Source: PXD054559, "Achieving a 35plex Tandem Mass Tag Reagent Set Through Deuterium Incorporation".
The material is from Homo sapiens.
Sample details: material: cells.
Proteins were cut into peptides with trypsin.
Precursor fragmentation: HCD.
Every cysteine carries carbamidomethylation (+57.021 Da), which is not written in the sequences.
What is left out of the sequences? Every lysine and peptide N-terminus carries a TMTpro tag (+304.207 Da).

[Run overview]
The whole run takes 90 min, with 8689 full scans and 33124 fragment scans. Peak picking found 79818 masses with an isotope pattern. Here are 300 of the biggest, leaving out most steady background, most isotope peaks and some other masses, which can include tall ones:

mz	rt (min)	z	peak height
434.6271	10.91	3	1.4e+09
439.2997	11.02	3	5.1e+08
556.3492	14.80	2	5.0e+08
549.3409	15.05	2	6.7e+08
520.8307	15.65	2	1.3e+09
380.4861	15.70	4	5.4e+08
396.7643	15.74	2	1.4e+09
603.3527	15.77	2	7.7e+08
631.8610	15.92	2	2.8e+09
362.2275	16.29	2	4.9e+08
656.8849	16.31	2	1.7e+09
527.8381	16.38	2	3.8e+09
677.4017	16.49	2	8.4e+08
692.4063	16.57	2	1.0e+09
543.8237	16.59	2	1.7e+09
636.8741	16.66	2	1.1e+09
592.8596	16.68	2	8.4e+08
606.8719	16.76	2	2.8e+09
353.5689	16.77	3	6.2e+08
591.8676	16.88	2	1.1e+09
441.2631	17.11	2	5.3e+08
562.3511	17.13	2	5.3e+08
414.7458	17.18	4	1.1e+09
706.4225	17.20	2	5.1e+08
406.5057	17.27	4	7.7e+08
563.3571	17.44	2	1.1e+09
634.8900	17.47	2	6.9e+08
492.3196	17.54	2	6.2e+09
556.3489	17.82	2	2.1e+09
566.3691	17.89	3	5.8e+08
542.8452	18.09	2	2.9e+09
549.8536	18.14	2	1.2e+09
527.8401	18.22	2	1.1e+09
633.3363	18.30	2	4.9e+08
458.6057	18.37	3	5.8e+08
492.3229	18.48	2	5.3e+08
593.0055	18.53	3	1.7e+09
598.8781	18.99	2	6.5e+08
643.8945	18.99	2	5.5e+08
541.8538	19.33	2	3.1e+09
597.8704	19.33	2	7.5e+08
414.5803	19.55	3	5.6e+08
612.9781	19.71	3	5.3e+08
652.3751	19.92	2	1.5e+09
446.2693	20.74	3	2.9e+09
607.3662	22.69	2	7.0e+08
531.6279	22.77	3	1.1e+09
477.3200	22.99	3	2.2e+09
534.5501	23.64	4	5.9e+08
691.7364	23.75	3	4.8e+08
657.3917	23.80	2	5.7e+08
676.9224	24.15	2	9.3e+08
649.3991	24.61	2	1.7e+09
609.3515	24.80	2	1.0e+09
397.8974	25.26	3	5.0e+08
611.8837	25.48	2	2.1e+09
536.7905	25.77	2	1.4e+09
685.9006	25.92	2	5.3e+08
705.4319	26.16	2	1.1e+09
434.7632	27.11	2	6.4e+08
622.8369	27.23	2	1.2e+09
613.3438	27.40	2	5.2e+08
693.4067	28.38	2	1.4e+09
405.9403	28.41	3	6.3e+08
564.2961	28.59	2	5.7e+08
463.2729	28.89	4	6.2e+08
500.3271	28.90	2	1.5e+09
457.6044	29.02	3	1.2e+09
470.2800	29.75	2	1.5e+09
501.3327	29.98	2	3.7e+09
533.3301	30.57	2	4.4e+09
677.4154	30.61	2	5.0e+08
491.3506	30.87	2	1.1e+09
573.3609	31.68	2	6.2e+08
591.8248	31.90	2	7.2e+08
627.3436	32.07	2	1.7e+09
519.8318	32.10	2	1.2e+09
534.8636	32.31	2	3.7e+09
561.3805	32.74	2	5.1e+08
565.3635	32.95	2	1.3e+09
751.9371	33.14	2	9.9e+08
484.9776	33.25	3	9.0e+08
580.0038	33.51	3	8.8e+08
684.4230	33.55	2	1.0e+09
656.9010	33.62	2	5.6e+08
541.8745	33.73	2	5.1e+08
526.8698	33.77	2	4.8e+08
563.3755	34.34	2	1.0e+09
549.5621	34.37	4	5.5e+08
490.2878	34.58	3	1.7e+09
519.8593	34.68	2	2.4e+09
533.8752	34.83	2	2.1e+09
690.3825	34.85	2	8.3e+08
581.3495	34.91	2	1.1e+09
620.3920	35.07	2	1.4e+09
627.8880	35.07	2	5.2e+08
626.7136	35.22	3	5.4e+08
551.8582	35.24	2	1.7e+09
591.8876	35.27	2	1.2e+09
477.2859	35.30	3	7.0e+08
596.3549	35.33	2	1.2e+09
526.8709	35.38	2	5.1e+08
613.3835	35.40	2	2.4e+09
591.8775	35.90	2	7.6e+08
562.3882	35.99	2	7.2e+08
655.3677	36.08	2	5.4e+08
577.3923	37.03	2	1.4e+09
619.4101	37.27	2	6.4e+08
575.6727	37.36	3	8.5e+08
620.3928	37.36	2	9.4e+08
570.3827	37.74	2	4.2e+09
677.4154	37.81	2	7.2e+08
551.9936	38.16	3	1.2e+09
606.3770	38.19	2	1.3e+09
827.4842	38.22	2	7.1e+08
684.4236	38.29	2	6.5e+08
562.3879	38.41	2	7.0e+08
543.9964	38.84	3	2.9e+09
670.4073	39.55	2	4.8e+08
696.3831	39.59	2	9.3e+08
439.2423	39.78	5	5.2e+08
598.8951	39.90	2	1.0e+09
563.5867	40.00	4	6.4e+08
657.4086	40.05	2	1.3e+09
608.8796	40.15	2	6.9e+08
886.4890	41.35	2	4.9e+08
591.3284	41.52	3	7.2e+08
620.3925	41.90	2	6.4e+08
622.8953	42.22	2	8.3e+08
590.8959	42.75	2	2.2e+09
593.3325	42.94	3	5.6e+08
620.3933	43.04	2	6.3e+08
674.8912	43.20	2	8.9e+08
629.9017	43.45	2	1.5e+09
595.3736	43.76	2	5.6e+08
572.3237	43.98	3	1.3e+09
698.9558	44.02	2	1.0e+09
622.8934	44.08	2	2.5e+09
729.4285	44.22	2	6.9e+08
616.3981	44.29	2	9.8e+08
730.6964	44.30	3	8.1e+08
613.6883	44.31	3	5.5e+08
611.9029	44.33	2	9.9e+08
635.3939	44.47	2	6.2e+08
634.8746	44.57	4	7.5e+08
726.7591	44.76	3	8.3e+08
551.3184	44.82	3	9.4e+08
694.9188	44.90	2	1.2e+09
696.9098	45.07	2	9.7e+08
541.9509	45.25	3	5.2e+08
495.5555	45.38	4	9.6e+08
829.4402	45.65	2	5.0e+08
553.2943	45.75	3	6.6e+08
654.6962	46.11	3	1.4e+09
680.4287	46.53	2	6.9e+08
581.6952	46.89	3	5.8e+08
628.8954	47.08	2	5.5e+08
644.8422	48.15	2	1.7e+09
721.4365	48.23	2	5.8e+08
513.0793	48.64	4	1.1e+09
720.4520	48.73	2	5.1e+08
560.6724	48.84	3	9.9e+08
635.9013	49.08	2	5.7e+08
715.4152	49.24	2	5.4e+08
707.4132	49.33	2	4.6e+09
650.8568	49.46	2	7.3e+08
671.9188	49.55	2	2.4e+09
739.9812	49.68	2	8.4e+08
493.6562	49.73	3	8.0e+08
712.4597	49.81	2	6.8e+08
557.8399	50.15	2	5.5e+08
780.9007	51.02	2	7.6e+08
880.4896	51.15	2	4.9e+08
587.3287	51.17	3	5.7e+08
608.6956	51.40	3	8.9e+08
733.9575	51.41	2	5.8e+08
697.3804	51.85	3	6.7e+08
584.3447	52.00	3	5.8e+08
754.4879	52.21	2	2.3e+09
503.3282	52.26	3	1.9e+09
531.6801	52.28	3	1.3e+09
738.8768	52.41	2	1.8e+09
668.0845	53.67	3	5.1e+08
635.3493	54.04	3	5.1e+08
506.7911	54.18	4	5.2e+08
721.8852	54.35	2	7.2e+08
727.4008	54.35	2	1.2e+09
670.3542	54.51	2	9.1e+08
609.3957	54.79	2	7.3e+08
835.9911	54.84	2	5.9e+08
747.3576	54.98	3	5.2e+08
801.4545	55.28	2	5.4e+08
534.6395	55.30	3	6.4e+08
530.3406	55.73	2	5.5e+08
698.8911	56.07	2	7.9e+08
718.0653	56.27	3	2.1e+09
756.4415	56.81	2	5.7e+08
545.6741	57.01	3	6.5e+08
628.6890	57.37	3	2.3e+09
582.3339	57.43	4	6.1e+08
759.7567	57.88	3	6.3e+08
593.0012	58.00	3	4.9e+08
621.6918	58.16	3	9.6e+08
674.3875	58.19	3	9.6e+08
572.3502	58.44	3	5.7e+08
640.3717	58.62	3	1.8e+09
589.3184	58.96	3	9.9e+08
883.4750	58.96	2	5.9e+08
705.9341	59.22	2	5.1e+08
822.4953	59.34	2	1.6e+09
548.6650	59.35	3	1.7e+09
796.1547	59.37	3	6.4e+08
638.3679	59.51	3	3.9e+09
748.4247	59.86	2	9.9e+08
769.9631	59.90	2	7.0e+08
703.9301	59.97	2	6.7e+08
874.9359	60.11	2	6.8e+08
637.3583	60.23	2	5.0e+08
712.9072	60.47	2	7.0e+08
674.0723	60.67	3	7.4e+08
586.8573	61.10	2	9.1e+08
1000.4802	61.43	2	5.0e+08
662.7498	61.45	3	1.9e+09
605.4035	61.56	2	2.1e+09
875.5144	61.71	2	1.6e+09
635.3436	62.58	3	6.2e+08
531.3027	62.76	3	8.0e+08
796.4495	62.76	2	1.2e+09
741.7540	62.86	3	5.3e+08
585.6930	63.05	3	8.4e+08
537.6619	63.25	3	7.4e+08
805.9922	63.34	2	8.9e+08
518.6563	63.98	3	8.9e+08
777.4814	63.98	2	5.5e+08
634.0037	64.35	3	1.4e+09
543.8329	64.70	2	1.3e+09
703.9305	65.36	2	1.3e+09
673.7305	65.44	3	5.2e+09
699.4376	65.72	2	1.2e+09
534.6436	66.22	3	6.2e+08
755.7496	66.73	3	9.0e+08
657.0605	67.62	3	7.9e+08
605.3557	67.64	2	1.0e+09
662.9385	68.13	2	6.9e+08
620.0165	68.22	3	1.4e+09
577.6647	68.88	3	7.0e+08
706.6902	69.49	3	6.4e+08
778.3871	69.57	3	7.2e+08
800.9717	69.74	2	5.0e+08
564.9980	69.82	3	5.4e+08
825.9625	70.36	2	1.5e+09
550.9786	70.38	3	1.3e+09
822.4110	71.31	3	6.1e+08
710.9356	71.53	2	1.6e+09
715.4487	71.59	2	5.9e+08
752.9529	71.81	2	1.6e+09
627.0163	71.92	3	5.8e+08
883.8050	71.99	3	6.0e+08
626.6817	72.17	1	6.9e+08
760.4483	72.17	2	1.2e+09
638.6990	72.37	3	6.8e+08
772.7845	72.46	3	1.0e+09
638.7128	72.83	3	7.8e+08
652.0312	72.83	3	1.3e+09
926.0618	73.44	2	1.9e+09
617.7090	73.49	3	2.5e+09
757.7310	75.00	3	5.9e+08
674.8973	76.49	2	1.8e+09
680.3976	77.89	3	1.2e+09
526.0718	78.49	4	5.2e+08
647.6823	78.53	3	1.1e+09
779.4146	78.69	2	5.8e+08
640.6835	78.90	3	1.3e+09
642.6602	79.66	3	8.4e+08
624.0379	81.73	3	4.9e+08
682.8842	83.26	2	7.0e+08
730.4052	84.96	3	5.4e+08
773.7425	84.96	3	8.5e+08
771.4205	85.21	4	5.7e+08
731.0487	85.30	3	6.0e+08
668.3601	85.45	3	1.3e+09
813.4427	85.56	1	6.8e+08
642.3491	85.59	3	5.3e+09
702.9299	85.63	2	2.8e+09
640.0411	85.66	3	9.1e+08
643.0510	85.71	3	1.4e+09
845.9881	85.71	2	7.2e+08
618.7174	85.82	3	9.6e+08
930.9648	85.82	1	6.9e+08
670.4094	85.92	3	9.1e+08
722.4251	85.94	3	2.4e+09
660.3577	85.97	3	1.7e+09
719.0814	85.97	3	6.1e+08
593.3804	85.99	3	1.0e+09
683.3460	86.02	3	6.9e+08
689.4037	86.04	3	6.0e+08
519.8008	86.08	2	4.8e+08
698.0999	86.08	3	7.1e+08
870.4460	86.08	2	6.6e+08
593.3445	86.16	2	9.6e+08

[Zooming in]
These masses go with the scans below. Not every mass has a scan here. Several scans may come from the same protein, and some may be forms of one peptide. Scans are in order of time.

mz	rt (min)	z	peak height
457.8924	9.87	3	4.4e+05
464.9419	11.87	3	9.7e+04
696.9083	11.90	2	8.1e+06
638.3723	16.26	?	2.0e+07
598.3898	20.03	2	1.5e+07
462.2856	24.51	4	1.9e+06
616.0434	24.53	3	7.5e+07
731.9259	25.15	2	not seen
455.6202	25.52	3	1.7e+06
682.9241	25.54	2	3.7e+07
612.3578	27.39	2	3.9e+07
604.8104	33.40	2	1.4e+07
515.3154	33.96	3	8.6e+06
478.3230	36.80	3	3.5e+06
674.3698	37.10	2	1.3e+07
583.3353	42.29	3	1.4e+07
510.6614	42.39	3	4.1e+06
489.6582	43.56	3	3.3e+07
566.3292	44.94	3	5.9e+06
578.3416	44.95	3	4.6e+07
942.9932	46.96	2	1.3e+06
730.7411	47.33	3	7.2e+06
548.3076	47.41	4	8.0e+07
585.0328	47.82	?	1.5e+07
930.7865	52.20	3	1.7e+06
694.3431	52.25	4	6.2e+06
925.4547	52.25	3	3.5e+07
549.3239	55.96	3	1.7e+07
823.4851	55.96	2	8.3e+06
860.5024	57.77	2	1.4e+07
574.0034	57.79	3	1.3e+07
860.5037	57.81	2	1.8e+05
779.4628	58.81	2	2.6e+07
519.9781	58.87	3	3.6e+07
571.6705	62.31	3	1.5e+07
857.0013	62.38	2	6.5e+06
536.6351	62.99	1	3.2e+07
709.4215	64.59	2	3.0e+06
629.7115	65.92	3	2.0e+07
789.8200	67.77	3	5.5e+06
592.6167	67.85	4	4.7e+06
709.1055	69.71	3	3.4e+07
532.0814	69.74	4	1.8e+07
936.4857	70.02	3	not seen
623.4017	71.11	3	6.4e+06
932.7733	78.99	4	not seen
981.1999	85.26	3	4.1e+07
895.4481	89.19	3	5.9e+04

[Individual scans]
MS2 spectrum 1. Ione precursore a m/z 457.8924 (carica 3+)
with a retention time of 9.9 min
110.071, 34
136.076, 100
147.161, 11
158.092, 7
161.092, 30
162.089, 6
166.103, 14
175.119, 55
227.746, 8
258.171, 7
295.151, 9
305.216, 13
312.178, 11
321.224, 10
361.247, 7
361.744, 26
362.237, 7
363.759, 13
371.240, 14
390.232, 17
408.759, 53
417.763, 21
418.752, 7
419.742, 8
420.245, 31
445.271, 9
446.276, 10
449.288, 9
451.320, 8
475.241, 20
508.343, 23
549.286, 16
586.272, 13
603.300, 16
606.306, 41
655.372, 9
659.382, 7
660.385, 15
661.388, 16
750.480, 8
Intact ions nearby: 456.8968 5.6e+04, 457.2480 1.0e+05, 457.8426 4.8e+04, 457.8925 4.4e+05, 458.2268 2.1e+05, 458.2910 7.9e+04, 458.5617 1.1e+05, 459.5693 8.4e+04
Putative IDs:
1. DEGYQYHR - secure, 99%
Assignments: 175.119: y1, 312.178: y2, 475.241: y3, 603.300: y4, 420.245: b1, 549.286: b2, 606.306: b3, 158.092: y1-NH3, 295.151: y2-NH3, 586.272: y4-NH3, 110.071: imm(H), 136.076: imm(Y), 305.216: whole tag

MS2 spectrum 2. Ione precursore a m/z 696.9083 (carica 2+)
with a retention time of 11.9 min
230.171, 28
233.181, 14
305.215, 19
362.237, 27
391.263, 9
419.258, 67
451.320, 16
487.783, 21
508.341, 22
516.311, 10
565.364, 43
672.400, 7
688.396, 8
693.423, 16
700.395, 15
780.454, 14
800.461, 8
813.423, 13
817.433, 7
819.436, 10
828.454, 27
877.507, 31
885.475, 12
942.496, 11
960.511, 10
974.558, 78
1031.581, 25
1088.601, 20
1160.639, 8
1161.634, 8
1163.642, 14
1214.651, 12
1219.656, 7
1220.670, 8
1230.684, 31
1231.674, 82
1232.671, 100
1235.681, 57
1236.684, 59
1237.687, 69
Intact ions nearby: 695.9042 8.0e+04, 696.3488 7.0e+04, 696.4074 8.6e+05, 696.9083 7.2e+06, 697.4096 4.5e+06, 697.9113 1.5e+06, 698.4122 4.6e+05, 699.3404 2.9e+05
Putative IDs:
1. GGPPSQGGK - secure, 99%
Assignments: 451.320: y1, 508.341: y2, 565.364: y3, 693.423: y4, 780.454: y5, 877.507: y6, 974.558: y7, 487.783: y7^2, 1031.581: y8, 362.237: b1, 419.258: b2, 516.311: b3, 700.395: b5, 828.454: b6, 885.475: b7, 942.496: b8, 391.263: a2, 672.400: a5, 800.461: a6, 688.396: precursor-NH3^2, 305.215: whole tag

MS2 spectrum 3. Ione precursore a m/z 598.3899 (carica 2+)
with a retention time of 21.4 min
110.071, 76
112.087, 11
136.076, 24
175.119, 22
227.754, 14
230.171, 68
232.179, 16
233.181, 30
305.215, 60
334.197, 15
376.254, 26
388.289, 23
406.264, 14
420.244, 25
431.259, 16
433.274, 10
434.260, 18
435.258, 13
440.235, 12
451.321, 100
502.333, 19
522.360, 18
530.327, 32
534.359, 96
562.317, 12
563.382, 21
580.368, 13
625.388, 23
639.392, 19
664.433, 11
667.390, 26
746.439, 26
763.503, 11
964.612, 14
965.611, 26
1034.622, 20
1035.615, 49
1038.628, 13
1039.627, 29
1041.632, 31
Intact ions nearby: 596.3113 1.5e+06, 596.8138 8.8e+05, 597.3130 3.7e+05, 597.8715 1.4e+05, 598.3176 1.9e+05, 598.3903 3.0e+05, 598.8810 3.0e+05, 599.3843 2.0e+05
Putative IDs: no peptide assigned

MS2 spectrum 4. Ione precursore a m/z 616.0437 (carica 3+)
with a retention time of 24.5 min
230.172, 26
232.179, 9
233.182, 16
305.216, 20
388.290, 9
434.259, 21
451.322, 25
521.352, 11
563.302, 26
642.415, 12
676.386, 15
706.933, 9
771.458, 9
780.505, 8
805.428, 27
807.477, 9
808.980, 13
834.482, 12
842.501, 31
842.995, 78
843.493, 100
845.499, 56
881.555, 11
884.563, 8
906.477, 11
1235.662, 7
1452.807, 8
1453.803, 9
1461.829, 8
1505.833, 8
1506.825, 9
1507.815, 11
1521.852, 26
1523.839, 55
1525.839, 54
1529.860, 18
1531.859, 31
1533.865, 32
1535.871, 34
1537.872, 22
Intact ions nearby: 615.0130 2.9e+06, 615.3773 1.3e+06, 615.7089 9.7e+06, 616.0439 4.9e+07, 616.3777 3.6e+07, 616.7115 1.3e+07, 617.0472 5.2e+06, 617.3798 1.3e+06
Putative IDs:
1. EELETGKK - secure, 99%
Assignments: 451.322: y1, 521.352: y4^2, 642.415: y6^2, 706.933: y7^2, 434.259: b1, 563.302: b2, 676.386: b3, 805.428: b4, 906.477: b5, 305.216: whole tag

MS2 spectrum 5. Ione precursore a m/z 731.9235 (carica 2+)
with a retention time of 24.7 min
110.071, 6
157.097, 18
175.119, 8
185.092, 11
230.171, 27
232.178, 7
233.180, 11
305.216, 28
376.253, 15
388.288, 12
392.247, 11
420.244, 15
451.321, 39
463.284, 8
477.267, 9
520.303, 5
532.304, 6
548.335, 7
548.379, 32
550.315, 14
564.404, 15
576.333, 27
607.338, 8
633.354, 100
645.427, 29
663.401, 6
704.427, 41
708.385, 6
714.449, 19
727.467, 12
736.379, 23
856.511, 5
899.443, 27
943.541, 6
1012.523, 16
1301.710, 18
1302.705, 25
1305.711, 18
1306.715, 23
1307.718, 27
Putative IDs:
1. SQSEYLK - secure, 99%
Assignments: 451.321: y1, 564.404: y2, 727.467: y3, 856.511: y4, 943.541: y5, 392.247: b1, 520.303: b2, 607.338: b3, 736.379: b4, 899.443: b5, 1012.523: b6, 420.244: y4-NH3^2, 708.385: a4, 305.216: whole tag

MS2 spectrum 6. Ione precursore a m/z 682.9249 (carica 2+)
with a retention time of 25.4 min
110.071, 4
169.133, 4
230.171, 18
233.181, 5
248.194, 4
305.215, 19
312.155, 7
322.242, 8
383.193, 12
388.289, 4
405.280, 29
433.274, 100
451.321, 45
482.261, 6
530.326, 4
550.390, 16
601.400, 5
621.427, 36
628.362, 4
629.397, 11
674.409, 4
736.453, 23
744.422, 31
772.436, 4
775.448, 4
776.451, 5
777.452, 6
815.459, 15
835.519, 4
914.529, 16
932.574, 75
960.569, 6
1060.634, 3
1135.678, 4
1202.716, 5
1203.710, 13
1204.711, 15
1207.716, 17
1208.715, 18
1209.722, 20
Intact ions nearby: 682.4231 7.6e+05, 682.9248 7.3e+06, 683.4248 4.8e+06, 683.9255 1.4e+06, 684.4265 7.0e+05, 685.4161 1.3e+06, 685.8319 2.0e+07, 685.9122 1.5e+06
Putative IDs:
1. QPVDAVK - secure, 99%
Assignments: 451.321: y1, 550.390: y2, 621.427: y3, 736.453: y4, 835.519: y5, 932.574: y6, 433.274: b1, 530.326: b2, 629.397: b3, 744.422: b4, 815.459: b5, 914.529: b6, 405.280: a1, 601.400: a3, 674.409: precursor-NH3^2, 312.155: int. PVD, 383.193: int. PVDA, 482.261: int. PVDAV, 305.215: whole tag

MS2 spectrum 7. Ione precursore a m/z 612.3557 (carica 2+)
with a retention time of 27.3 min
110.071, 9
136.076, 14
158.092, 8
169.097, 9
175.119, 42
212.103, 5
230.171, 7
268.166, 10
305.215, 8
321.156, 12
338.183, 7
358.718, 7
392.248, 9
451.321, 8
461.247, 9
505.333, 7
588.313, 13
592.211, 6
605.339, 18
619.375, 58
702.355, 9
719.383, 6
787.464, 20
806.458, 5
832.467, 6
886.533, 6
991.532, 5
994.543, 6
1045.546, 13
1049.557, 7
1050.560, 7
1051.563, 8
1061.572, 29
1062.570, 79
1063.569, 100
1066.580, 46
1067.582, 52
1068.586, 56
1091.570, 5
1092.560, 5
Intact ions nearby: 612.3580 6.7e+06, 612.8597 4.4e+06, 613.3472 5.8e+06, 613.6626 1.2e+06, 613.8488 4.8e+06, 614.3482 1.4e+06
Putative IDs:
1. SLNPAVYR - secure, 99%
Assignments: 175.119: y1, 338.183: y2, 605.339: y5, 719.383: y6, 832.467: y7, 392.248: b1, 505.333: b2, 619.375: b3, 787.464: b5, 886.533: b6, 158.092: y1-NH3, 321.156: y2-NH3, 588.313: y5-NH3, 702.355: y6-NH3, 268.166: int. PAV, 136.076: imm(Y), 305.215: whole tag

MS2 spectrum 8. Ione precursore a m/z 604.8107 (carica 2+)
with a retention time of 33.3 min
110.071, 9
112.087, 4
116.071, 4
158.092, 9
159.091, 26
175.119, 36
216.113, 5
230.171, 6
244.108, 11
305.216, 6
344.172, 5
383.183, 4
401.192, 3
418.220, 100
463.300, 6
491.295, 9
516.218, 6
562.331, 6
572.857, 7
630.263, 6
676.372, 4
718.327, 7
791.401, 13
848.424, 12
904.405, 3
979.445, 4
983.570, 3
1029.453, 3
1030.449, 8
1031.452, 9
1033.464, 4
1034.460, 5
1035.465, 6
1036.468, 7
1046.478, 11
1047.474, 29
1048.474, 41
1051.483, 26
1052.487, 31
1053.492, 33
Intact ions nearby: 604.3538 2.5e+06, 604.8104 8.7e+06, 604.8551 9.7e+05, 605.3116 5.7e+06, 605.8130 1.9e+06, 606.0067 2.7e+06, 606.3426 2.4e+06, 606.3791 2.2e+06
Putative IDs:
1. WANDGWR - secure, 99%
Assignments: 175.119: y1, 418.220: y3, 718.327: y6, 491.295: b1, 562.331: b2, 676.372: b3, 791.401: b4, 848.424: b5, 158.092: y1-NH3, 344.172: y2-NH3, 401.192: y3-NH3, 516.218: y4-NH3, 630.263: y5-NH3, 463.300: a1, 216.113: int. GW-CO, 244.108: int. GW, 112.087: imm(R-NH3), 159.091: imm(W), 305.216: whole tag

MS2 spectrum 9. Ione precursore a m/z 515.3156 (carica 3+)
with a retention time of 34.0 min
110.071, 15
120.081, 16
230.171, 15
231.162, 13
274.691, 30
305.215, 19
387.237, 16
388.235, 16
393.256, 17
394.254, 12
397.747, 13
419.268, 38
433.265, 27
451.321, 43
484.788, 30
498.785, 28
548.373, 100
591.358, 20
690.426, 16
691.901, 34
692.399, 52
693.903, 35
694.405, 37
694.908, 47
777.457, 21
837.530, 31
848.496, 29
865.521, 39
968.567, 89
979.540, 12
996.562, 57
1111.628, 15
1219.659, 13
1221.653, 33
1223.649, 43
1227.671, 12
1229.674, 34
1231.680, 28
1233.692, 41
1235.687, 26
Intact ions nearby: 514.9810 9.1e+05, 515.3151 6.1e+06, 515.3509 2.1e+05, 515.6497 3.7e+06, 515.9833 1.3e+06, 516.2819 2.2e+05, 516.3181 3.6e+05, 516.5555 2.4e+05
Putative IDs:
1. RFVSAMPK - secure, 99%
Assignments: 451.321: y1, 548.373: y2, 274.691: y2^2, 231.162: b1^2, 397.747: b4^2, 865.521: b5, 433.265: b5^2, 996.562: b6, 498.785: b6^2, 591.358: b2-NH3, 690.426: b3-NH3, 777.457: b4-NH3, 848.496: b5-NH3, 979.540: b6-NH3, 837.530: a5, 968.567: a6, 120.081: imm(F), 305.215: whole tag

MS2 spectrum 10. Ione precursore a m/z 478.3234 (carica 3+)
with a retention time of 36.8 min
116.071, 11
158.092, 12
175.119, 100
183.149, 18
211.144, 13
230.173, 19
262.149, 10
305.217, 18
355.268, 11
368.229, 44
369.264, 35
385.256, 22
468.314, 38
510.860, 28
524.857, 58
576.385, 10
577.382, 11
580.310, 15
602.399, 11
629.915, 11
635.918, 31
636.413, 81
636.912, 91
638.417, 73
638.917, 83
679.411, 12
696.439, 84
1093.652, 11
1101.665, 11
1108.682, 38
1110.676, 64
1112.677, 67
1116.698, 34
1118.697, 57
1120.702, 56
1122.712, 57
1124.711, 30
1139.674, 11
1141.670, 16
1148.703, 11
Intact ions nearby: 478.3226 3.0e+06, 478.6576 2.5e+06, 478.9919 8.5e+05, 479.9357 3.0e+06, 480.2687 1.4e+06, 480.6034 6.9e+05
Putative IDs:
1. KPTLPLR - probable, 90%
Assignments: 175.119: y1, 385.256: y3, 696.439: y6, 369.264: b1^2, 468.314: b3^2, 524.857: b4^2, 629.915: b6^2, 158.092: y1-NH3, 368.229: y3-NH3, 679.411: y6-NH3, 305.217: whole tag

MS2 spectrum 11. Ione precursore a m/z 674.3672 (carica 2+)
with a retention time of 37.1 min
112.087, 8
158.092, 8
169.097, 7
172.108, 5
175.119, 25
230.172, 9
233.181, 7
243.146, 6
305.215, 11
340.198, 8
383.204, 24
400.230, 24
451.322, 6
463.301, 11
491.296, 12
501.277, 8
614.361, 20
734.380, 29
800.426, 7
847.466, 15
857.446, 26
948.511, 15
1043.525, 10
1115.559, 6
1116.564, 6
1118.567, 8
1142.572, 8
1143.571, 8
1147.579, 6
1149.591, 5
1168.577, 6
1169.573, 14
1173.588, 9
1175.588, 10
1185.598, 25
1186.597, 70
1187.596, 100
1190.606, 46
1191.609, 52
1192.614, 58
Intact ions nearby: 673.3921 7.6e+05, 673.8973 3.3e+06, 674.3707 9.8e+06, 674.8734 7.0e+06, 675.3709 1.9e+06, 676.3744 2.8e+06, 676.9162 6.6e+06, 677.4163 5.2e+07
Putative IDs:
1. WGGELTPAGR - probable, 90%
Assignments: 175.119: y1, 400.230: y4, 501.277: y5, 614.361: y6, 800.426: y8, 857.446: y9, 491.296: b1, 734.380: b4, 847.466: b5, 948.511: b6, 158.092: y1-NH3, 383.204: y4-NH3, 463.301: a1, 112.087: imm(R-NH3), 305.215: whole tag

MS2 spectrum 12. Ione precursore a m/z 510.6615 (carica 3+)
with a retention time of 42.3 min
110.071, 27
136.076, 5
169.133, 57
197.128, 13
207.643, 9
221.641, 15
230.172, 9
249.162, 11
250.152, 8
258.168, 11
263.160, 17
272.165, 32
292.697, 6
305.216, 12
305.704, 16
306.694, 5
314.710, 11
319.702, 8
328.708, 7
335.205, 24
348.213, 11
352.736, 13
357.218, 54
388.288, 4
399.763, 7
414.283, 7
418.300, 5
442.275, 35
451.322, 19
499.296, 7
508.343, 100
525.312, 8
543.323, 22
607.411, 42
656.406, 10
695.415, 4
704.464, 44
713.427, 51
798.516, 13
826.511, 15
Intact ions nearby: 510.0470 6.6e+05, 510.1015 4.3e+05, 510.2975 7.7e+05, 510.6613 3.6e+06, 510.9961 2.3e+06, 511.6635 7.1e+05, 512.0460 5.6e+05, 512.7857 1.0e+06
Putative IDs:
1. HTLGLPVGK - secure, 99%
Assignments: 451.322: y1, 508.343: y2, 607.411: y3, 704.464: y4, 352.736: y4^2, 442.275: b1, 221.641: b1^2, 543.323: b2, 272.165: b2^2, 656.406: b3, 328.708: b3^2, 713.427: b4, 357.218: b4^2, 826.511: b5, 525.312: b2-H2O, 263.160: b2-H2O^2, 319.702: b3-H2O^2, 695.415: b4-H2O, 348.213: b4-H2O^2, 414.283: a1, 798.516: a5, 169.133: int. PV-CO, 197.128: int. PV, 110.071: imm(H), 305.216: whole tag

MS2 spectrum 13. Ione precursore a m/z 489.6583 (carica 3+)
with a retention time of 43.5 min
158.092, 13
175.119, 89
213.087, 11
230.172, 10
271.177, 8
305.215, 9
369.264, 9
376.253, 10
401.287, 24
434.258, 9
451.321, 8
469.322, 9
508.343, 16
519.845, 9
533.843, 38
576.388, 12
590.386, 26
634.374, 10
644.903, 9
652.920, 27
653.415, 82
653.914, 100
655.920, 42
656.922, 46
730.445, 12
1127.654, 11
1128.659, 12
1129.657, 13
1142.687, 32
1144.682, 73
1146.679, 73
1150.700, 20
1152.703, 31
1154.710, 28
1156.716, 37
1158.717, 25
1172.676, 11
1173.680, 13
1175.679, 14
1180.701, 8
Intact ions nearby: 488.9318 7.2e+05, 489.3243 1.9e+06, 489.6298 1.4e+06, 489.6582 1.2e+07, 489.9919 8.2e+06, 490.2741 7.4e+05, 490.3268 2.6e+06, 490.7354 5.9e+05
Putative IDs:
1. KLSELLR - favoured, 70%
2. KVTELLR - outside chance, 10%
More than one peptide fits the precursor and some of the fragments.
Assignments, taking the likeliest candidate: 175.119: y1, 401.287: y3, 730.445: y6, 369.264: b1^2, 469.322: b3^2, 533.843: b4^2, 590.386: b5^2, 158.092: y1-NH3, 271.177: y2-NH3, 305.215: whole tag

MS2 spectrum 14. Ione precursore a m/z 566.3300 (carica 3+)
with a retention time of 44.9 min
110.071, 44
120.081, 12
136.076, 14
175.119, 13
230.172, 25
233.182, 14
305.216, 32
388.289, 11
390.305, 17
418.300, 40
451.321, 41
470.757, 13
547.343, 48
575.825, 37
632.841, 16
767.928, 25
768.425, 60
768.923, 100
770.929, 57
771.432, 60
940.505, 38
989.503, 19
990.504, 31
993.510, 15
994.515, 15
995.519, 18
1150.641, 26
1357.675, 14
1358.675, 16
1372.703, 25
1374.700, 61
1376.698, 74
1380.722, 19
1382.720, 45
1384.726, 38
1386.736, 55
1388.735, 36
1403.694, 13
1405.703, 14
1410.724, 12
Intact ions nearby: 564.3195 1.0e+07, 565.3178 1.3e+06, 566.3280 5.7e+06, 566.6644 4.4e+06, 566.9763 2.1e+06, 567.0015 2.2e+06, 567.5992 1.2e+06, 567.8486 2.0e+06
Putative IDs:
1. IEPIPGESPK plus a sodium ion in place of a proton (+21.982 Da), site not determined - uncertain, 40%
Assignments: 451.321: y1, 940.505: y6, 470.757: y6^2, 1150.641: y8, 575.825: y8^2, 418.300: b1, 547.343: b2, 768.425: y4-H2O, 390.305: a1, 305.216: whole tag

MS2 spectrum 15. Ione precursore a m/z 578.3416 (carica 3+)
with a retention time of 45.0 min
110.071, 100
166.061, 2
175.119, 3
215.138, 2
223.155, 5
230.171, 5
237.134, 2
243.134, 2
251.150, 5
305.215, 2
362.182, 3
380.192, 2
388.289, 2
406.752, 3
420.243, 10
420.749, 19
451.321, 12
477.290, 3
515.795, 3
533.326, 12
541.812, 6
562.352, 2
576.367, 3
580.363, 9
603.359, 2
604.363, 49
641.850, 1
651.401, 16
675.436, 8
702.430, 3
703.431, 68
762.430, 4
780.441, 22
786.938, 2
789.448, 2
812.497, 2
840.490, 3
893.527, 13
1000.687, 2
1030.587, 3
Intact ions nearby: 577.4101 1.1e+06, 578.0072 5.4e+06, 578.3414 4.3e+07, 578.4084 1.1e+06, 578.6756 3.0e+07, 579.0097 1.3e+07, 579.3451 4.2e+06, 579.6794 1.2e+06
Putative IDs:
1. DLAVHLEAEK - secure, 99%
Assignments: 451.321: y1, 580.363: y2, 651.401: y3, 780.441: y4, 893.527: y5, 1030.587: y6, 515.795: y6^2, 420.243: b1, 533.326: b2, 604.363: b3, 703.431: b4, 840.490: b5, 420.749: b5^2, 477.290: b6^2, 541.812: b7^2, 641.850: b9^2, 562.352: y2-H2O, 762.430: y4-H2O, 576.367: a3, 675.436: a4, 812.497: a5, 215.138: int. LE-CO, 223.155: int. HL-CO, 237.134: int. VH, 243.134: int. LE, 251.150: int. HL, 362.182: int. HLE-H2O, 380.192: int. HLE, 110.071: imm(H), 305.215: whole tag

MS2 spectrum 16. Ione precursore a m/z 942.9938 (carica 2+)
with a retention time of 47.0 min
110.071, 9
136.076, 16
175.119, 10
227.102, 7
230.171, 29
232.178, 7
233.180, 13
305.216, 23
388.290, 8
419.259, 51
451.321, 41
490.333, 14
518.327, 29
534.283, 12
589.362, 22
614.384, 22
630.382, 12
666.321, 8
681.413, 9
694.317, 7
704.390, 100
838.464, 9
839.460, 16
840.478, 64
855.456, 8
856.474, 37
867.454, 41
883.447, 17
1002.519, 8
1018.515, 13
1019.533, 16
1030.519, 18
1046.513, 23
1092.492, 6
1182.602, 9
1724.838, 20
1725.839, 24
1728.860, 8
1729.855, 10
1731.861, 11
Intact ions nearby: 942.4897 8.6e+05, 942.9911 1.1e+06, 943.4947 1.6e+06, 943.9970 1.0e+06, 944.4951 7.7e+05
Putative IDs:
1. NDCPNWITEK - probable, 95%
Assignments: 451.321: y1, 681.413: y3, 419.259: b1, 534.283: b2, 694.317: b3, 666.321: a3, 305.216: whole tag

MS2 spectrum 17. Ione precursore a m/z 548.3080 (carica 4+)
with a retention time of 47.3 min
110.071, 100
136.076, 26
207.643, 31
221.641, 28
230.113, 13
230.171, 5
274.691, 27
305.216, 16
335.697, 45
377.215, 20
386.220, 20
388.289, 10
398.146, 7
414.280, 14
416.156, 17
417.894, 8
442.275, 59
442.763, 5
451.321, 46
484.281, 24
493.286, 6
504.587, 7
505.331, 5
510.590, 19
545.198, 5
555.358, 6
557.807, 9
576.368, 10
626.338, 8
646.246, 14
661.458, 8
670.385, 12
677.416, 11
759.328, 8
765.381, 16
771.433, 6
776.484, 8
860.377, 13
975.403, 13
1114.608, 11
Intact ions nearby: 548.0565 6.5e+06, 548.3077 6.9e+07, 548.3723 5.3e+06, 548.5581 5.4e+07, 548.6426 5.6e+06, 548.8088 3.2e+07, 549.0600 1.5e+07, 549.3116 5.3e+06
Putative IDs:
1. HLDTLTEHYDIPK - secure, 99%
Assignments: 451.321: y1, 274.691: y2^2, 661.458: y3, 776.484: y4, 442.275: b1, 221.641: b1^2, 555.358: b2, 670.385: b3, 335.697: b3^2, 771.433: b4, 386.220: b4^2, 442.763: b5^2, 493.286: b6^2, 1114.608: b7, 557.807: b7^2, 626.338: b8^2, 417.894: b8^3, 765.381: b10^2, 510.590: b10^3, 377.215: b4-H2O^2, 484.281: b6-H2O^2, 414.280: a1, 416.156: int. HYD, 545.198: int. EHYD, 110.071: imm(H), 136.076: imm(Y), 305.216: whole tag

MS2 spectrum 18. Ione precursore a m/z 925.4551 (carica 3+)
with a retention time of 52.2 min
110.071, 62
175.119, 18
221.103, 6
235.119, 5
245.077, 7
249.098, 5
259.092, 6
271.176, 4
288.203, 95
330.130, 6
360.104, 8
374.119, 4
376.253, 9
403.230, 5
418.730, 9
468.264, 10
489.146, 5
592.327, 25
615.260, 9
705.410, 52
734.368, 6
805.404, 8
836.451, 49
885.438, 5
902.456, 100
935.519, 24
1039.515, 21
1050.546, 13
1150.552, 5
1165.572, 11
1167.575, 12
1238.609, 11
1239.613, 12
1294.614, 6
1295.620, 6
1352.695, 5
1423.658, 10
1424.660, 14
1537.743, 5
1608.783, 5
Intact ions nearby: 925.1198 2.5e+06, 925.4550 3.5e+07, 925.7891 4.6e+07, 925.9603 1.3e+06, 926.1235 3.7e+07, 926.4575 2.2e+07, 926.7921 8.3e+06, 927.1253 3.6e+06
Putative IDs:
1. ASEIMVDDEELAQHPATTEDIR - secure, 99%
Assignments: 175.119: y1, 288.203: y2, 403.230: y3, 734.368: y6, 805.404: y7, 902.456: y8, 1039.515: y9, 1167.575: y10, 1238.609: y11, 376.253: b1, 592.327: b3, 705.410: b4, 836.451: b5, 935.519: b6, 1050.546: b7, 1165.572: b8, 1294.614: b9, 1423.658: b10, 271.176: y2-NH3, 885.438: y8-NH3, 1150.552: y10-NH3, 235.119: int. HP, 245.077: int. DE, 259.092: int. EE, 330.130: int. VDD, 360.104: int. DDE, 374.119: int. DEE, 489.146: int. DDEE, 615.260: int. PATTED, 110.071: imm(H), 1239.613: y11 13C, 1295.620: b9 13C, 1424.660: b10 13C

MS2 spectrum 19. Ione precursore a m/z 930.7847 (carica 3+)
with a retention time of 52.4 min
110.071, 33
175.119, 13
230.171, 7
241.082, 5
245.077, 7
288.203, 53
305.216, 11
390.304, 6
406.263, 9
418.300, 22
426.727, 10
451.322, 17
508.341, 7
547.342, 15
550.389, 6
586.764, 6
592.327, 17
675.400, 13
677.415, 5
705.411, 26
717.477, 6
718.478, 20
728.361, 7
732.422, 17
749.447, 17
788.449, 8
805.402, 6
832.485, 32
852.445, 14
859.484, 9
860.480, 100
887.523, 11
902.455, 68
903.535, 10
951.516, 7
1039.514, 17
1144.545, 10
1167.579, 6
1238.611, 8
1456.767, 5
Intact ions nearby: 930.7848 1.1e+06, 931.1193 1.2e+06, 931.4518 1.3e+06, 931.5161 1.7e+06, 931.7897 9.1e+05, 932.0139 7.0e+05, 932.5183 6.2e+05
Compared with scan 18, this peptide measures about 15.99 Da heavier. Shared peaks include that scan's b4, y1, y2, y7, y8, y9, y10 and y11. Moved by the same mass: scan 18's b5 to 852.445, b6 to 951.516.
Putative IDs:
1. ASEIM(ox)VDDEELAQHPATTEDIR - secure, 99%
Assignments: 175.119: y1, 288.203: y2, 805.402: y7, 902.455: y8, 1039.514: y9, 1167.579: y10, 1238.611: y11, 592.327: b3, 705.411: b4, 852.445: b5, 951.516: b6, 788.449: b5-CH4SO, 677.415: a4, 245.077: int. DE, 110.071: imm(H), 305.216: whole tag

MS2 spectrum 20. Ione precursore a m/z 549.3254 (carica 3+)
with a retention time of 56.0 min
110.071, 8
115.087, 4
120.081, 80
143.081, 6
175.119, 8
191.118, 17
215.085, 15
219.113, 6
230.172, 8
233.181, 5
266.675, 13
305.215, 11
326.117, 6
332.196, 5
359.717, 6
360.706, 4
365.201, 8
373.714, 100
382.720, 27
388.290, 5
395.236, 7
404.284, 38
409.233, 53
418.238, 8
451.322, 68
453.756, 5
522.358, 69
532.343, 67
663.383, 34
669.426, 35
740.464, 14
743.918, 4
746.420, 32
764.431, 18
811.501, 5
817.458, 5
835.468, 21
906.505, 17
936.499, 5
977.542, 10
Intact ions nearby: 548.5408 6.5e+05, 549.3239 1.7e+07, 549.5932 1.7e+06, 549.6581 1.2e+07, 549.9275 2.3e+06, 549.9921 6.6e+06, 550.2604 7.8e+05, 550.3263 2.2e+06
Putative IDs:
1. VQMTAAAFAK - secure, 99%
Assignments: 451.322: y1, 522.358: y2, 669.426: y3, 740.464: y4, 811.501: y5, 404.284: b1, 532.343: b2, 663.383: b3, 764.431: b4, 835.468: b5, 906.505: b6, 977.542: b7, 746.420: b4-H2O, 817.458: b5-H2O, 115.087: int. AA-CO, 143.081: int. AA, 191.118: int. AF-CO, 219.113: int. AF, 120.081: imm(F), 305.215: whole tag

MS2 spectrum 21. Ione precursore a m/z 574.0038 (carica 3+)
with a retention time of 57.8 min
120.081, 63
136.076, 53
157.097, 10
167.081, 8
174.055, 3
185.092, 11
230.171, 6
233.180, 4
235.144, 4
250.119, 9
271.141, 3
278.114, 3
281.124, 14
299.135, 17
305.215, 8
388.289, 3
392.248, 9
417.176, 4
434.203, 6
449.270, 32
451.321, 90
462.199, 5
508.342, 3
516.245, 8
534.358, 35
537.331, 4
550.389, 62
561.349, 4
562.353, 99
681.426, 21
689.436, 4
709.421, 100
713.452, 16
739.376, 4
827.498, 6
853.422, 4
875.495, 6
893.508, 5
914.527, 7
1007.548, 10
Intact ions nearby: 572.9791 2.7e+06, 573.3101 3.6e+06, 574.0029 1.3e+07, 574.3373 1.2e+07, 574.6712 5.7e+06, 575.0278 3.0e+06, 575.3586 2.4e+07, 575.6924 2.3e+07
Putative IDs:
1. SGIFPSNYVK - secure, 99%
Assignments: 451.321: y1, 550.389: y2, 713.452: y3, 827.498: y4, 914.527: y5, 392.248: b1, 449.270: b2, 562.353: b3, 709.421: b4, 893.508: b6, 1007.548: b7, 875.495: b6-H2O, 534.358: a3, 681.426: a4, 157.097: int. PS-CO, 167.081: int. PS-H2O, 185.092: int. PS, 250.119: int. NY-CO, 278.114: int. NY, 281.124: int. PSN-H2O, 299.135: int. PSN, 462.199: int. PSNY, 120.081: imm(F), 136.076: imm(Y), 305.215: whole tag

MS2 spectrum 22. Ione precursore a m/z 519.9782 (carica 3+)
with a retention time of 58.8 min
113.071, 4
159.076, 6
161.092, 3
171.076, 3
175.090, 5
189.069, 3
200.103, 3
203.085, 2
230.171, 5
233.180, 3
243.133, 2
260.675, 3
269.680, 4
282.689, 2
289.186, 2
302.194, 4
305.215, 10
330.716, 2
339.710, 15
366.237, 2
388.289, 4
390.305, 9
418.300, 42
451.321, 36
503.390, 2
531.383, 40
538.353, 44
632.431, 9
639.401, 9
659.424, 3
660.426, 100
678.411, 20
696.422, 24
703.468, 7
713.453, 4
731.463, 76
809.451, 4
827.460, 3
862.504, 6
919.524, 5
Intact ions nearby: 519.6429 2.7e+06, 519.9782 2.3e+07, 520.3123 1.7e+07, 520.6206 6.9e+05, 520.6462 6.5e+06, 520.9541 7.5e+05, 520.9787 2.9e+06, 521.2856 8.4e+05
Putative IDs:
1. LLEAMGTSK - secure, 99%
Assignments: 451.321: y1, 538.353: y2, 269.680: y2^2, 639.401: y3, 696.422: y4, 827.460: y5, 418.300: b1, 531.383: b2, 660.426: b3, 731.463: b4, 862.504: b5, 919.524: b6, 260.675: y2-H2O^2, 678.411: y4-H2O, 339.710: y4-H2O^2, 809.451: y5-H2O, 713.453: b4-H2O, 390.305: a1, 503.390: a2, 632.431: a3, 703.468: a4, 159.076: int. GT, 175.090: int. AM-CO, 189.069: int. MG, 203.085: int. AM, 243.133: int. LE, 305.215: whole tag

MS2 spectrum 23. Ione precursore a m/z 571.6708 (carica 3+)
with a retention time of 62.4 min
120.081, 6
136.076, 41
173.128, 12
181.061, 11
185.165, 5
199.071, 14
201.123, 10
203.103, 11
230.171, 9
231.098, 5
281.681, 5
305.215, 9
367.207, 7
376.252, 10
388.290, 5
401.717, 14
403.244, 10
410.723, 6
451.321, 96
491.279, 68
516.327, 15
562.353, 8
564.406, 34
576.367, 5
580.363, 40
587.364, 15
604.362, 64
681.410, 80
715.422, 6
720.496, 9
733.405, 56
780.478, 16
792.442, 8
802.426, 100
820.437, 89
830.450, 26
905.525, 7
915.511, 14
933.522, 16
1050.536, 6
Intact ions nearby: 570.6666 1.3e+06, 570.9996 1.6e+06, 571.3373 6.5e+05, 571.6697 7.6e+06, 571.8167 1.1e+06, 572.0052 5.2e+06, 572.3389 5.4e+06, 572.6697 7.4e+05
Putative IDs:
1. ADIESLVTEK - secure, 99%
Assignments: 451.321: y1, 580.363: y2, 681.410: y3, 780.478: y4, 376.252: b1, 491.279: b2, 604.362: b3, 733.405: b4, 820.437: b5, 933.522: b6, 562.353: y2-H2O, 281.681: y2-H2O^2, 802.426: b5-H2O, 915.511: b6-H2O, 576.367: a3, 792.442: a5, 905.525: a6, 173.128: int. SL-CO, 201.123: int. SL, 203.103: int. TE-CO, 231.098: int. TE, 305.215: whole tag

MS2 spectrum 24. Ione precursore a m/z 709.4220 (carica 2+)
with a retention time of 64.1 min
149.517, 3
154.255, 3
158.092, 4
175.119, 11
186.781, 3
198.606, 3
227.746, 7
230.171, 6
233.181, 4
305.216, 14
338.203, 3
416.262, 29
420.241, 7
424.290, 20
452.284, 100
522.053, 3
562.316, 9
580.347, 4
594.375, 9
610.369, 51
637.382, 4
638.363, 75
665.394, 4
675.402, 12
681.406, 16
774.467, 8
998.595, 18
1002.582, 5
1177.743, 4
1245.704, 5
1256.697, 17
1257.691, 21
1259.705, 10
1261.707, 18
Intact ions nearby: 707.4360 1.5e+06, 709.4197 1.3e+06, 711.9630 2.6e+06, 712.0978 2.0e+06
Putative IDs:
1. DAALVLDQLR - secure, 99%
Assignments: 175.119: y1, 416.262: y3, 998.595: y9, 420.241: b1, 562.316: b3, 675.402: b4, 774.467: b5, 1002.582: b7, 158.092: y1-NH3, 305.216: whole tag

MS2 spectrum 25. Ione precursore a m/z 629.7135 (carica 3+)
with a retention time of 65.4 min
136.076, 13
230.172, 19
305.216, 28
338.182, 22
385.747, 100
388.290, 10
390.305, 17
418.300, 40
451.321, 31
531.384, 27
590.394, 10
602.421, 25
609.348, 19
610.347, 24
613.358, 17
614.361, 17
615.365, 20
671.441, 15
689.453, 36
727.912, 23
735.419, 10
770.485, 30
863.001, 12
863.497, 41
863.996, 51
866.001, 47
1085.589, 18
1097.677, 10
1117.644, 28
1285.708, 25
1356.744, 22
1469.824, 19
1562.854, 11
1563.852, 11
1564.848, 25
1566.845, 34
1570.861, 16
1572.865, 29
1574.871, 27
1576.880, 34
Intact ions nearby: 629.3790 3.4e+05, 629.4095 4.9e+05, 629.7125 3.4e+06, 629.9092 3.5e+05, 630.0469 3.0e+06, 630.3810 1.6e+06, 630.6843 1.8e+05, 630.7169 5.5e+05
Putative IDs:
1. LLASIAEDYRK - secure, 99%
Assignments: 451.321: y1, 770.485: y3, 385.747: y3^2, 1085.589: y6, 1285.708: y8, 1356.744: y9, 1469.824: y10, 735.419: y10^2, 418.300: b1, 531.384: b2, 602.421: b3, 689.453: b4, 1117.644: b8, 590.394: y2-NH3, 671.441: b4-H2O, 390.305: a1, 136.076: imm(Y), 305.216: whole tag

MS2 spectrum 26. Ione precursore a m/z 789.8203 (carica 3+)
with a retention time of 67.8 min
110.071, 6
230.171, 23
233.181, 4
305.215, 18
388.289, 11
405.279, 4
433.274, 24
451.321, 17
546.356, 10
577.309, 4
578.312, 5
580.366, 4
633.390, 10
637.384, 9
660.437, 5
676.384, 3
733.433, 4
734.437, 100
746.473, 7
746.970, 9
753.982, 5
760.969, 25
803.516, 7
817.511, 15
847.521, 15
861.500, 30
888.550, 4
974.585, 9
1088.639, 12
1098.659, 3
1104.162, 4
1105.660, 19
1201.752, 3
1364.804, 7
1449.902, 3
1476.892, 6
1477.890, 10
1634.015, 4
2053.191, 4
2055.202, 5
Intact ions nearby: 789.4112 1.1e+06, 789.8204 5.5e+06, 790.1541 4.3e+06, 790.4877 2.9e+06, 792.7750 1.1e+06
Putative IDs:
1. QLSLDINKLPGEK - secure, 99%
Assignments: 451.321: y1, 580.366: y2, 637.384: y3, 734.437: y4, 847.521: y5, 753.982: y8^2, 433.274: b1, 546.356: b2, 633.390: b3, 746.473: b4, 861.500: b5, 974.585: b6, 760.969: b8^2, 1634.015: b9, 817.511: b9^2, 405.279: a1, 660.437: int. INK, 305.215: whole tag

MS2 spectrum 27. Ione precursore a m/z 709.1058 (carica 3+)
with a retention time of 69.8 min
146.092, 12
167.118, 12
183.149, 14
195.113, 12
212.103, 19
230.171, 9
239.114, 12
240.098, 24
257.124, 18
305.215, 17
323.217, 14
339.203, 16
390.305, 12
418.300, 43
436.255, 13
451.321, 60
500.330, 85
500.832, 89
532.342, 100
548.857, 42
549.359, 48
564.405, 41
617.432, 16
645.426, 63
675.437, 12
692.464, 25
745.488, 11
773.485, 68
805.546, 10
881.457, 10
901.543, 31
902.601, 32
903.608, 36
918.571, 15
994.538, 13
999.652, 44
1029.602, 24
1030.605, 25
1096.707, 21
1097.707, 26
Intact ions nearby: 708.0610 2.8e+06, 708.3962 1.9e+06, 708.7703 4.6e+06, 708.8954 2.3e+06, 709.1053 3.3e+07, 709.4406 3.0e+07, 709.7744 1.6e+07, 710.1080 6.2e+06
Putative IDs:
1. INLQQQPPPLQIK - secure, 99%
Assignments: 451.321: y1, 564.405: y2, 692.464: y3, 805.546: y4, 902.601: y5, 999.652: y6, 500.330: y6^2, 1096.707: y7, 548.857: y7^2, 418.300: b1, 532.342: b2, 645.426: b3, 773.485: b4, 901.543: b5, 1029.602: b6, 675.437: y3-NH3, 390.305: a1, 617.432: a3, 745.488: a4, 167.118: int. PP-CO, 195.113: int. PP, 257.124: int. QQ, 339.203: int. PLQ, 436.255: int. PPLQ, 305.215: whole tag, 500.832: y6^2 13C, 549.359: y7^2 13C, 903.608: y5 13C, 1030.605: b6 13C, 1097.707: y7 13C

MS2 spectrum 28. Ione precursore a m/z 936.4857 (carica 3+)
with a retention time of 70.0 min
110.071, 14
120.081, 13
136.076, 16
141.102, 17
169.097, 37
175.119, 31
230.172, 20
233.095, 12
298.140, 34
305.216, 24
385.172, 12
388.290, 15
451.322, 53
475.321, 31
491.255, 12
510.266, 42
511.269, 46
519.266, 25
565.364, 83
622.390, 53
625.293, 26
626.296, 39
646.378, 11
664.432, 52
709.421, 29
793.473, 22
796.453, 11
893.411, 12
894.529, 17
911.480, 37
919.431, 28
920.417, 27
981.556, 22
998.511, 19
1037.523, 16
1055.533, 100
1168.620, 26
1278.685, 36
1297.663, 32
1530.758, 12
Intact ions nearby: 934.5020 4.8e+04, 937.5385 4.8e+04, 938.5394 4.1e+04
Putative IDs:
1. GLFSSDSGIEMTPAESTEVNK - secure, 99%
Assignments: 451.322: y1, 565.364: y2, 664.432: y3, 793.473: y4, 894.529: y5, 981.556: y6, 1278.685: y9, 475.321: b2, 622.390: b3, 709.421: b4, 796.453: b5, 911.480: b6, 998.511: b7, 1055.533: b8, 1168.620: b9, 1297.663: b10, 1037.523: b8-H2O, 141.102: int. PA-CO, 169.097: int. PA, 233.095: int. MT, 298.140: int. PAE, 385.172: int. PAES, 120.081: imm(F), 305.216: whole tag

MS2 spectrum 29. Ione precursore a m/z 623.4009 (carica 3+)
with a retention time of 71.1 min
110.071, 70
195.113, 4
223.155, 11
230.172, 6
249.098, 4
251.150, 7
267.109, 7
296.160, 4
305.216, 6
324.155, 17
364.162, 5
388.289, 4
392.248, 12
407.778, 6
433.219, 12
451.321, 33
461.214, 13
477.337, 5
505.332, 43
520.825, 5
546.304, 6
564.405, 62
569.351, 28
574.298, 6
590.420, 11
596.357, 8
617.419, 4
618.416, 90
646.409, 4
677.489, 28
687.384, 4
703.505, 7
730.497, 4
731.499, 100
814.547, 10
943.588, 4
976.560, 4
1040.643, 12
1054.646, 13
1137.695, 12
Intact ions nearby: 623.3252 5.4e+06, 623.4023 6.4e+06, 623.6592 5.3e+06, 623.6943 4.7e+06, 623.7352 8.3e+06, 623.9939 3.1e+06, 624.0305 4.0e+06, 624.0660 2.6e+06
Putative IDs:
1. SLILPPEHILK - secure, 99%
Assignments: 451.321: y1, 564.405: y2, 677.489: y3, 814.547: y4, 407.778: y4^2, 943.588: y5, 1040.643: y6, 520.825: y6^2, 1137.695: y7, 569.351: y7^2, 392.248: b1, 505.332: b2, 618.416: b3, 731.499: b4, 1054.646: b7, 596.357: b8^2, 477.337: a2, 590.420: a3, 703.505: a4, 195.113: int. PP, 223.155: int. HI-CO, 249.098: int. EH-H2O, 251.150: int. HI, 267.109: int. EH, 324.155: int. PPE, 364.162: int. PEH, 461.214: int. PPEH, 574.298: int. PPEHI, 687.384: int. PPEHIL, 110.071: imm(H), 305.216: whole tag

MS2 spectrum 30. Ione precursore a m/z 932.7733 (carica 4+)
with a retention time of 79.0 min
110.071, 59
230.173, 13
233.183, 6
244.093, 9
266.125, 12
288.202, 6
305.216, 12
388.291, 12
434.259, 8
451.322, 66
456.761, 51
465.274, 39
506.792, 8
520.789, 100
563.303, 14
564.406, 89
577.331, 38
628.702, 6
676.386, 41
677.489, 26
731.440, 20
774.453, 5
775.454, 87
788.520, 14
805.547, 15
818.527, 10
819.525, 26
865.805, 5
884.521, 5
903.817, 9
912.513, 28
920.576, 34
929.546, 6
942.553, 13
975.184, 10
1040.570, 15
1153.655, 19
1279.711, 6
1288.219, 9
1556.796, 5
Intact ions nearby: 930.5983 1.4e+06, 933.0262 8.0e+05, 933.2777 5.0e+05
Putative IDs:
1. EEIVHQLPSNKPEELENNVDQILK - secure, 99%
Assignments: 451.322: y1, 564.406: y2, 677.489: y3, 805.547: y4, 920.576: y5, 1288.219: y17^2, 434.259: b1, 563.303: b2, 676.386: b3, 775.454: b4, 912.513: b5, 456.761: b5^2, 1040.570: b6, 520.789: b6^2, 1153.655: b7, 577.331: b7^2, 942.553: b11^2, 628.702: b11^3, 865.805: b17^3, 903.817: b18^3, 975.184: b20^3, 788.520: y4-NH3, 1279.711: y17-NH3^2, 884.521: a5, 244.093: int. EN, 266.125: int. HQ, 731.440: int. PSNK, 110.071: imm(H), 305.216: whole tag

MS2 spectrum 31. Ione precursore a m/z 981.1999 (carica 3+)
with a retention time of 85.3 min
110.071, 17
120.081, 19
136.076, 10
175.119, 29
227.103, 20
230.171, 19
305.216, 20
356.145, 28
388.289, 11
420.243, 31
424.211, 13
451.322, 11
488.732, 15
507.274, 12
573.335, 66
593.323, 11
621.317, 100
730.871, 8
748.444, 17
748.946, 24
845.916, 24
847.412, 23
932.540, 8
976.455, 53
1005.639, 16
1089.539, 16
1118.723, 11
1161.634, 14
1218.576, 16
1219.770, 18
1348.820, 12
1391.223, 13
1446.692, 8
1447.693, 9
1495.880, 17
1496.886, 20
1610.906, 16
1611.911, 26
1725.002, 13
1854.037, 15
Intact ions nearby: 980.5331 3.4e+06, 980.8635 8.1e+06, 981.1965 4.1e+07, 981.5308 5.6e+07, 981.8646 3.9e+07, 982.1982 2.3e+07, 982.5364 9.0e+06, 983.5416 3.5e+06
Putative IDs:
1. DSNPEEIEIDFETLKPSTLR - probable, 90%
Assignments: 175.119: y1, 573.335: y5, 1005.639: y6, 1118.723: y7, 1219.770: y8, 1348.820: y9, 1495.880: y10, 748.444: y10^2, 1610.906: y11, 420.243: b1, 507.274: b2, 621.317: b3, 847.412: b5, 976.455: b6, 1089.539: b7, 1218.576: b8, 1446.692: b10, 593.323: a3, 227.103: int. PE, 356.145: int. PEE, 120.081: imm(F), 305.216: whole tag, 748.946: y10^2 13C, 1447.693: b10 13C, 1496.886: y10 13C, 1611.911: y11 13C

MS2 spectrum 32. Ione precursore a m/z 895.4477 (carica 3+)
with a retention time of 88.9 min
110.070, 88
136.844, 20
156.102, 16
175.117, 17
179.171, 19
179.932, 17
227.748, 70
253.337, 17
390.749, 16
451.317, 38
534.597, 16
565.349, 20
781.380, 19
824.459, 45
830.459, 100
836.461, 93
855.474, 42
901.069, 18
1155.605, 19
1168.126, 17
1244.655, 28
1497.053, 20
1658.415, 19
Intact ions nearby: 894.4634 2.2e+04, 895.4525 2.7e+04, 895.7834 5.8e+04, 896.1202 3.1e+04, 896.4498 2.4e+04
Putative IDs: no confident match

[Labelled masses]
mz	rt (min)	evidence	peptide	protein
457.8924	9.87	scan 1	DEGYQYHR	OTUD4
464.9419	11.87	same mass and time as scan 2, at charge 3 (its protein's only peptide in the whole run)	GGPPSQGGK	RRS1 (rests on one peptide)
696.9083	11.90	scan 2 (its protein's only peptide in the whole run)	GGPPSQGGK	RRS1 (rests on one peptide)
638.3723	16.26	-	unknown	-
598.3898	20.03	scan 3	unknown	-
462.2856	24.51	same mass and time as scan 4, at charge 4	EELETGKK	EIF5B
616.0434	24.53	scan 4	EELETGKK	EIF5B
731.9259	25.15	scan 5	SQSEYLK	GOLGA4
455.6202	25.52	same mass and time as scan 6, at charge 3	QPVDAVK	BRD2 (or a close relative)
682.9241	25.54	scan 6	QPVDAVK	BRD2 (or a close relative)
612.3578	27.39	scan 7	SLNPAVYR	OTUD4
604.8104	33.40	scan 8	WANDGWR	SCAF11
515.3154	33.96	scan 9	RFVSAMPK	GAPVD1
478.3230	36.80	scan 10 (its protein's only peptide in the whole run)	KPTLPLR	CMIP (or a close relative) (rests on one peptide)
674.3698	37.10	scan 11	WGGELTPAGR	PPIP5K1 (or a close relative)
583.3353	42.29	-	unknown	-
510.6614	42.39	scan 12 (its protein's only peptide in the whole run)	HTLGLPVGK	CYB5R1 (rests on one peptide)
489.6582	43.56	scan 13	KLSELLR (uncertain)	-
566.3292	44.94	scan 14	IEPIPGESPK + a sodium ion in place of a proton (+21.982 Da) (site open) (only a guess)	EIF5B, if the peptide is right
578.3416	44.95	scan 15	DLAVHLEAEK	GOLGA4
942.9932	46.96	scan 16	NDCPNWITEK	SCAF11
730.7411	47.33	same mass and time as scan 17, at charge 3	HLDTLTEHYDIPK	FAM32A
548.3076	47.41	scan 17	HLDTLTEHYDIPK	FAM32A
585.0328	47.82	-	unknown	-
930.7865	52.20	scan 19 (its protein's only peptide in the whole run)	ASEIM(ox)VDDEELAQHPATTEDIR	FTSJ3 (rests on one peptide)
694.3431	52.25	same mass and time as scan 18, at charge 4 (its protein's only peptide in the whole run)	ASEIMVDDEELAQHPATTEDIR	FTSJ3 (rests on one peptide)
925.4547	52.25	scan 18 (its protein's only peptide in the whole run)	ASEIMVDDEELAQHPATTEDIR	FTSJ3 (rests on one peptide)
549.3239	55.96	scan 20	VQMTAAAFAK	PPIP5K1 (or a close relative)
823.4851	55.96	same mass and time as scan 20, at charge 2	VQMTAAAFAK	PPIP5K1 (or a close relative)
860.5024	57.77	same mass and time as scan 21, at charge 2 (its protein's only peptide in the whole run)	SGIFPSNYVK	ITSN2 (rests on one peptide)
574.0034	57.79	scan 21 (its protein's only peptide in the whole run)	SGIFPSNYVK	ITSN2 (rests on one peptide)
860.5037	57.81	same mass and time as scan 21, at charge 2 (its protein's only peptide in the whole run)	SGIFPSNYVK	ITSN2 (rests on one peptide)
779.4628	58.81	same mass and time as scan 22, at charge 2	LLEAMGTSK	FAM32A
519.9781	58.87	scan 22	LLEAMGTSK	FAM32A
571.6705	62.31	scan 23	ADIESLVTEK	GOLGA4
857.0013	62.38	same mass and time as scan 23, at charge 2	ADIESLVTEK	GOLGA4
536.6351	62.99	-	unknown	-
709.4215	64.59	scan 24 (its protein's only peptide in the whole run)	DAALVLDQLR	ANKS3 (rests on one peptide)
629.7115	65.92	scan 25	LLASIAEDYRK	GAPVD1
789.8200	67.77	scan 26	QLSLDINKLPGEK	BRD2 (or a close relative)
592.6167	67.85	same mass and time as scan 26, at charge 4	QLSLDINKLPGEK	BRD2 (or a close relative)
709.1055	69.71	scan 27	INLQQQPPPLQIK	TOX4
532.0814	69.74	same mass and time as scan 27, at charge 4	INLQQQPPPLQIK	TOX4
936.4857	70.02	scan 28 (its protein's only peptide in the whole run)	GLFSSDSGIEMTPAESTEVNK	RTN1 (rests on one peptide)
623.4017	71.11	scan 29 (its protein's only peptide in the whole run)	SLILPPEHILK	ST7 (or a close relative) (rests on one peptide)
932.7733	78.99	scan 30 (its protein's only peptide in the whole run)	EEIVHQLPSNKPEELENNVDQILK	AK6 (rests on one peptide)
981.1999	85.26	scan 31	DSNPEEIEIDFETLKPSTLR	BRD2
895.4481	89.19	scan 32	unknown	-

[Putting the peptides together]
- Scans 1 and 7: 2 peptides of OTU domain-containing protein 4 (OTUD4, Q01804). These scans cover residues 250-257 and 1082-1089 of its 1114 residues.
- Scans 5, 15 and 23: 3 peptides of Golgin subfamily A member 4 (GOLGA4, Q13439). These scans cover residues 518-524, 589-598 and 1311-1320 of its 2230 residues.
- Scans 6, 26 and 31: 3 peptides of Bromodomain-containing protein 2 (BRD2, P25440). These scans cover residues 101-107, 649-661 and 678-697 of its 801 residues. 2 of the peptides could also come from a close relative.
- Scans 8 and 16: 2 peptides of Protein SCAF11 (SCAF11, Q99590). These scans cover residues 970-976 and 1018-1027 of its 1463 residues.
- Scans 9 and 25: 2 peptides of GTPase-activating protein and VPS9 domain-containing protein 1 (GAPVD1, Q14C86). These scans cover residues 981-988 and 1199-1209 of its 1478 residues.
- Scans 11 and 20: 2 peptides of Inositol hexakisphosphate and diphosphoinositol-pentakisphosphate kinase 1 (PPIP5K1, Q6PFW1). These scans cover residues 523-532 and 582-591 of its 1433 residues. Each could also come from a close relative.
- Scans 17 and 22: 2 peptides of Protein FAM32A (FAM32A, Q9Y421). These scans cover residues 37-45 and 95-107 of its 112 residues.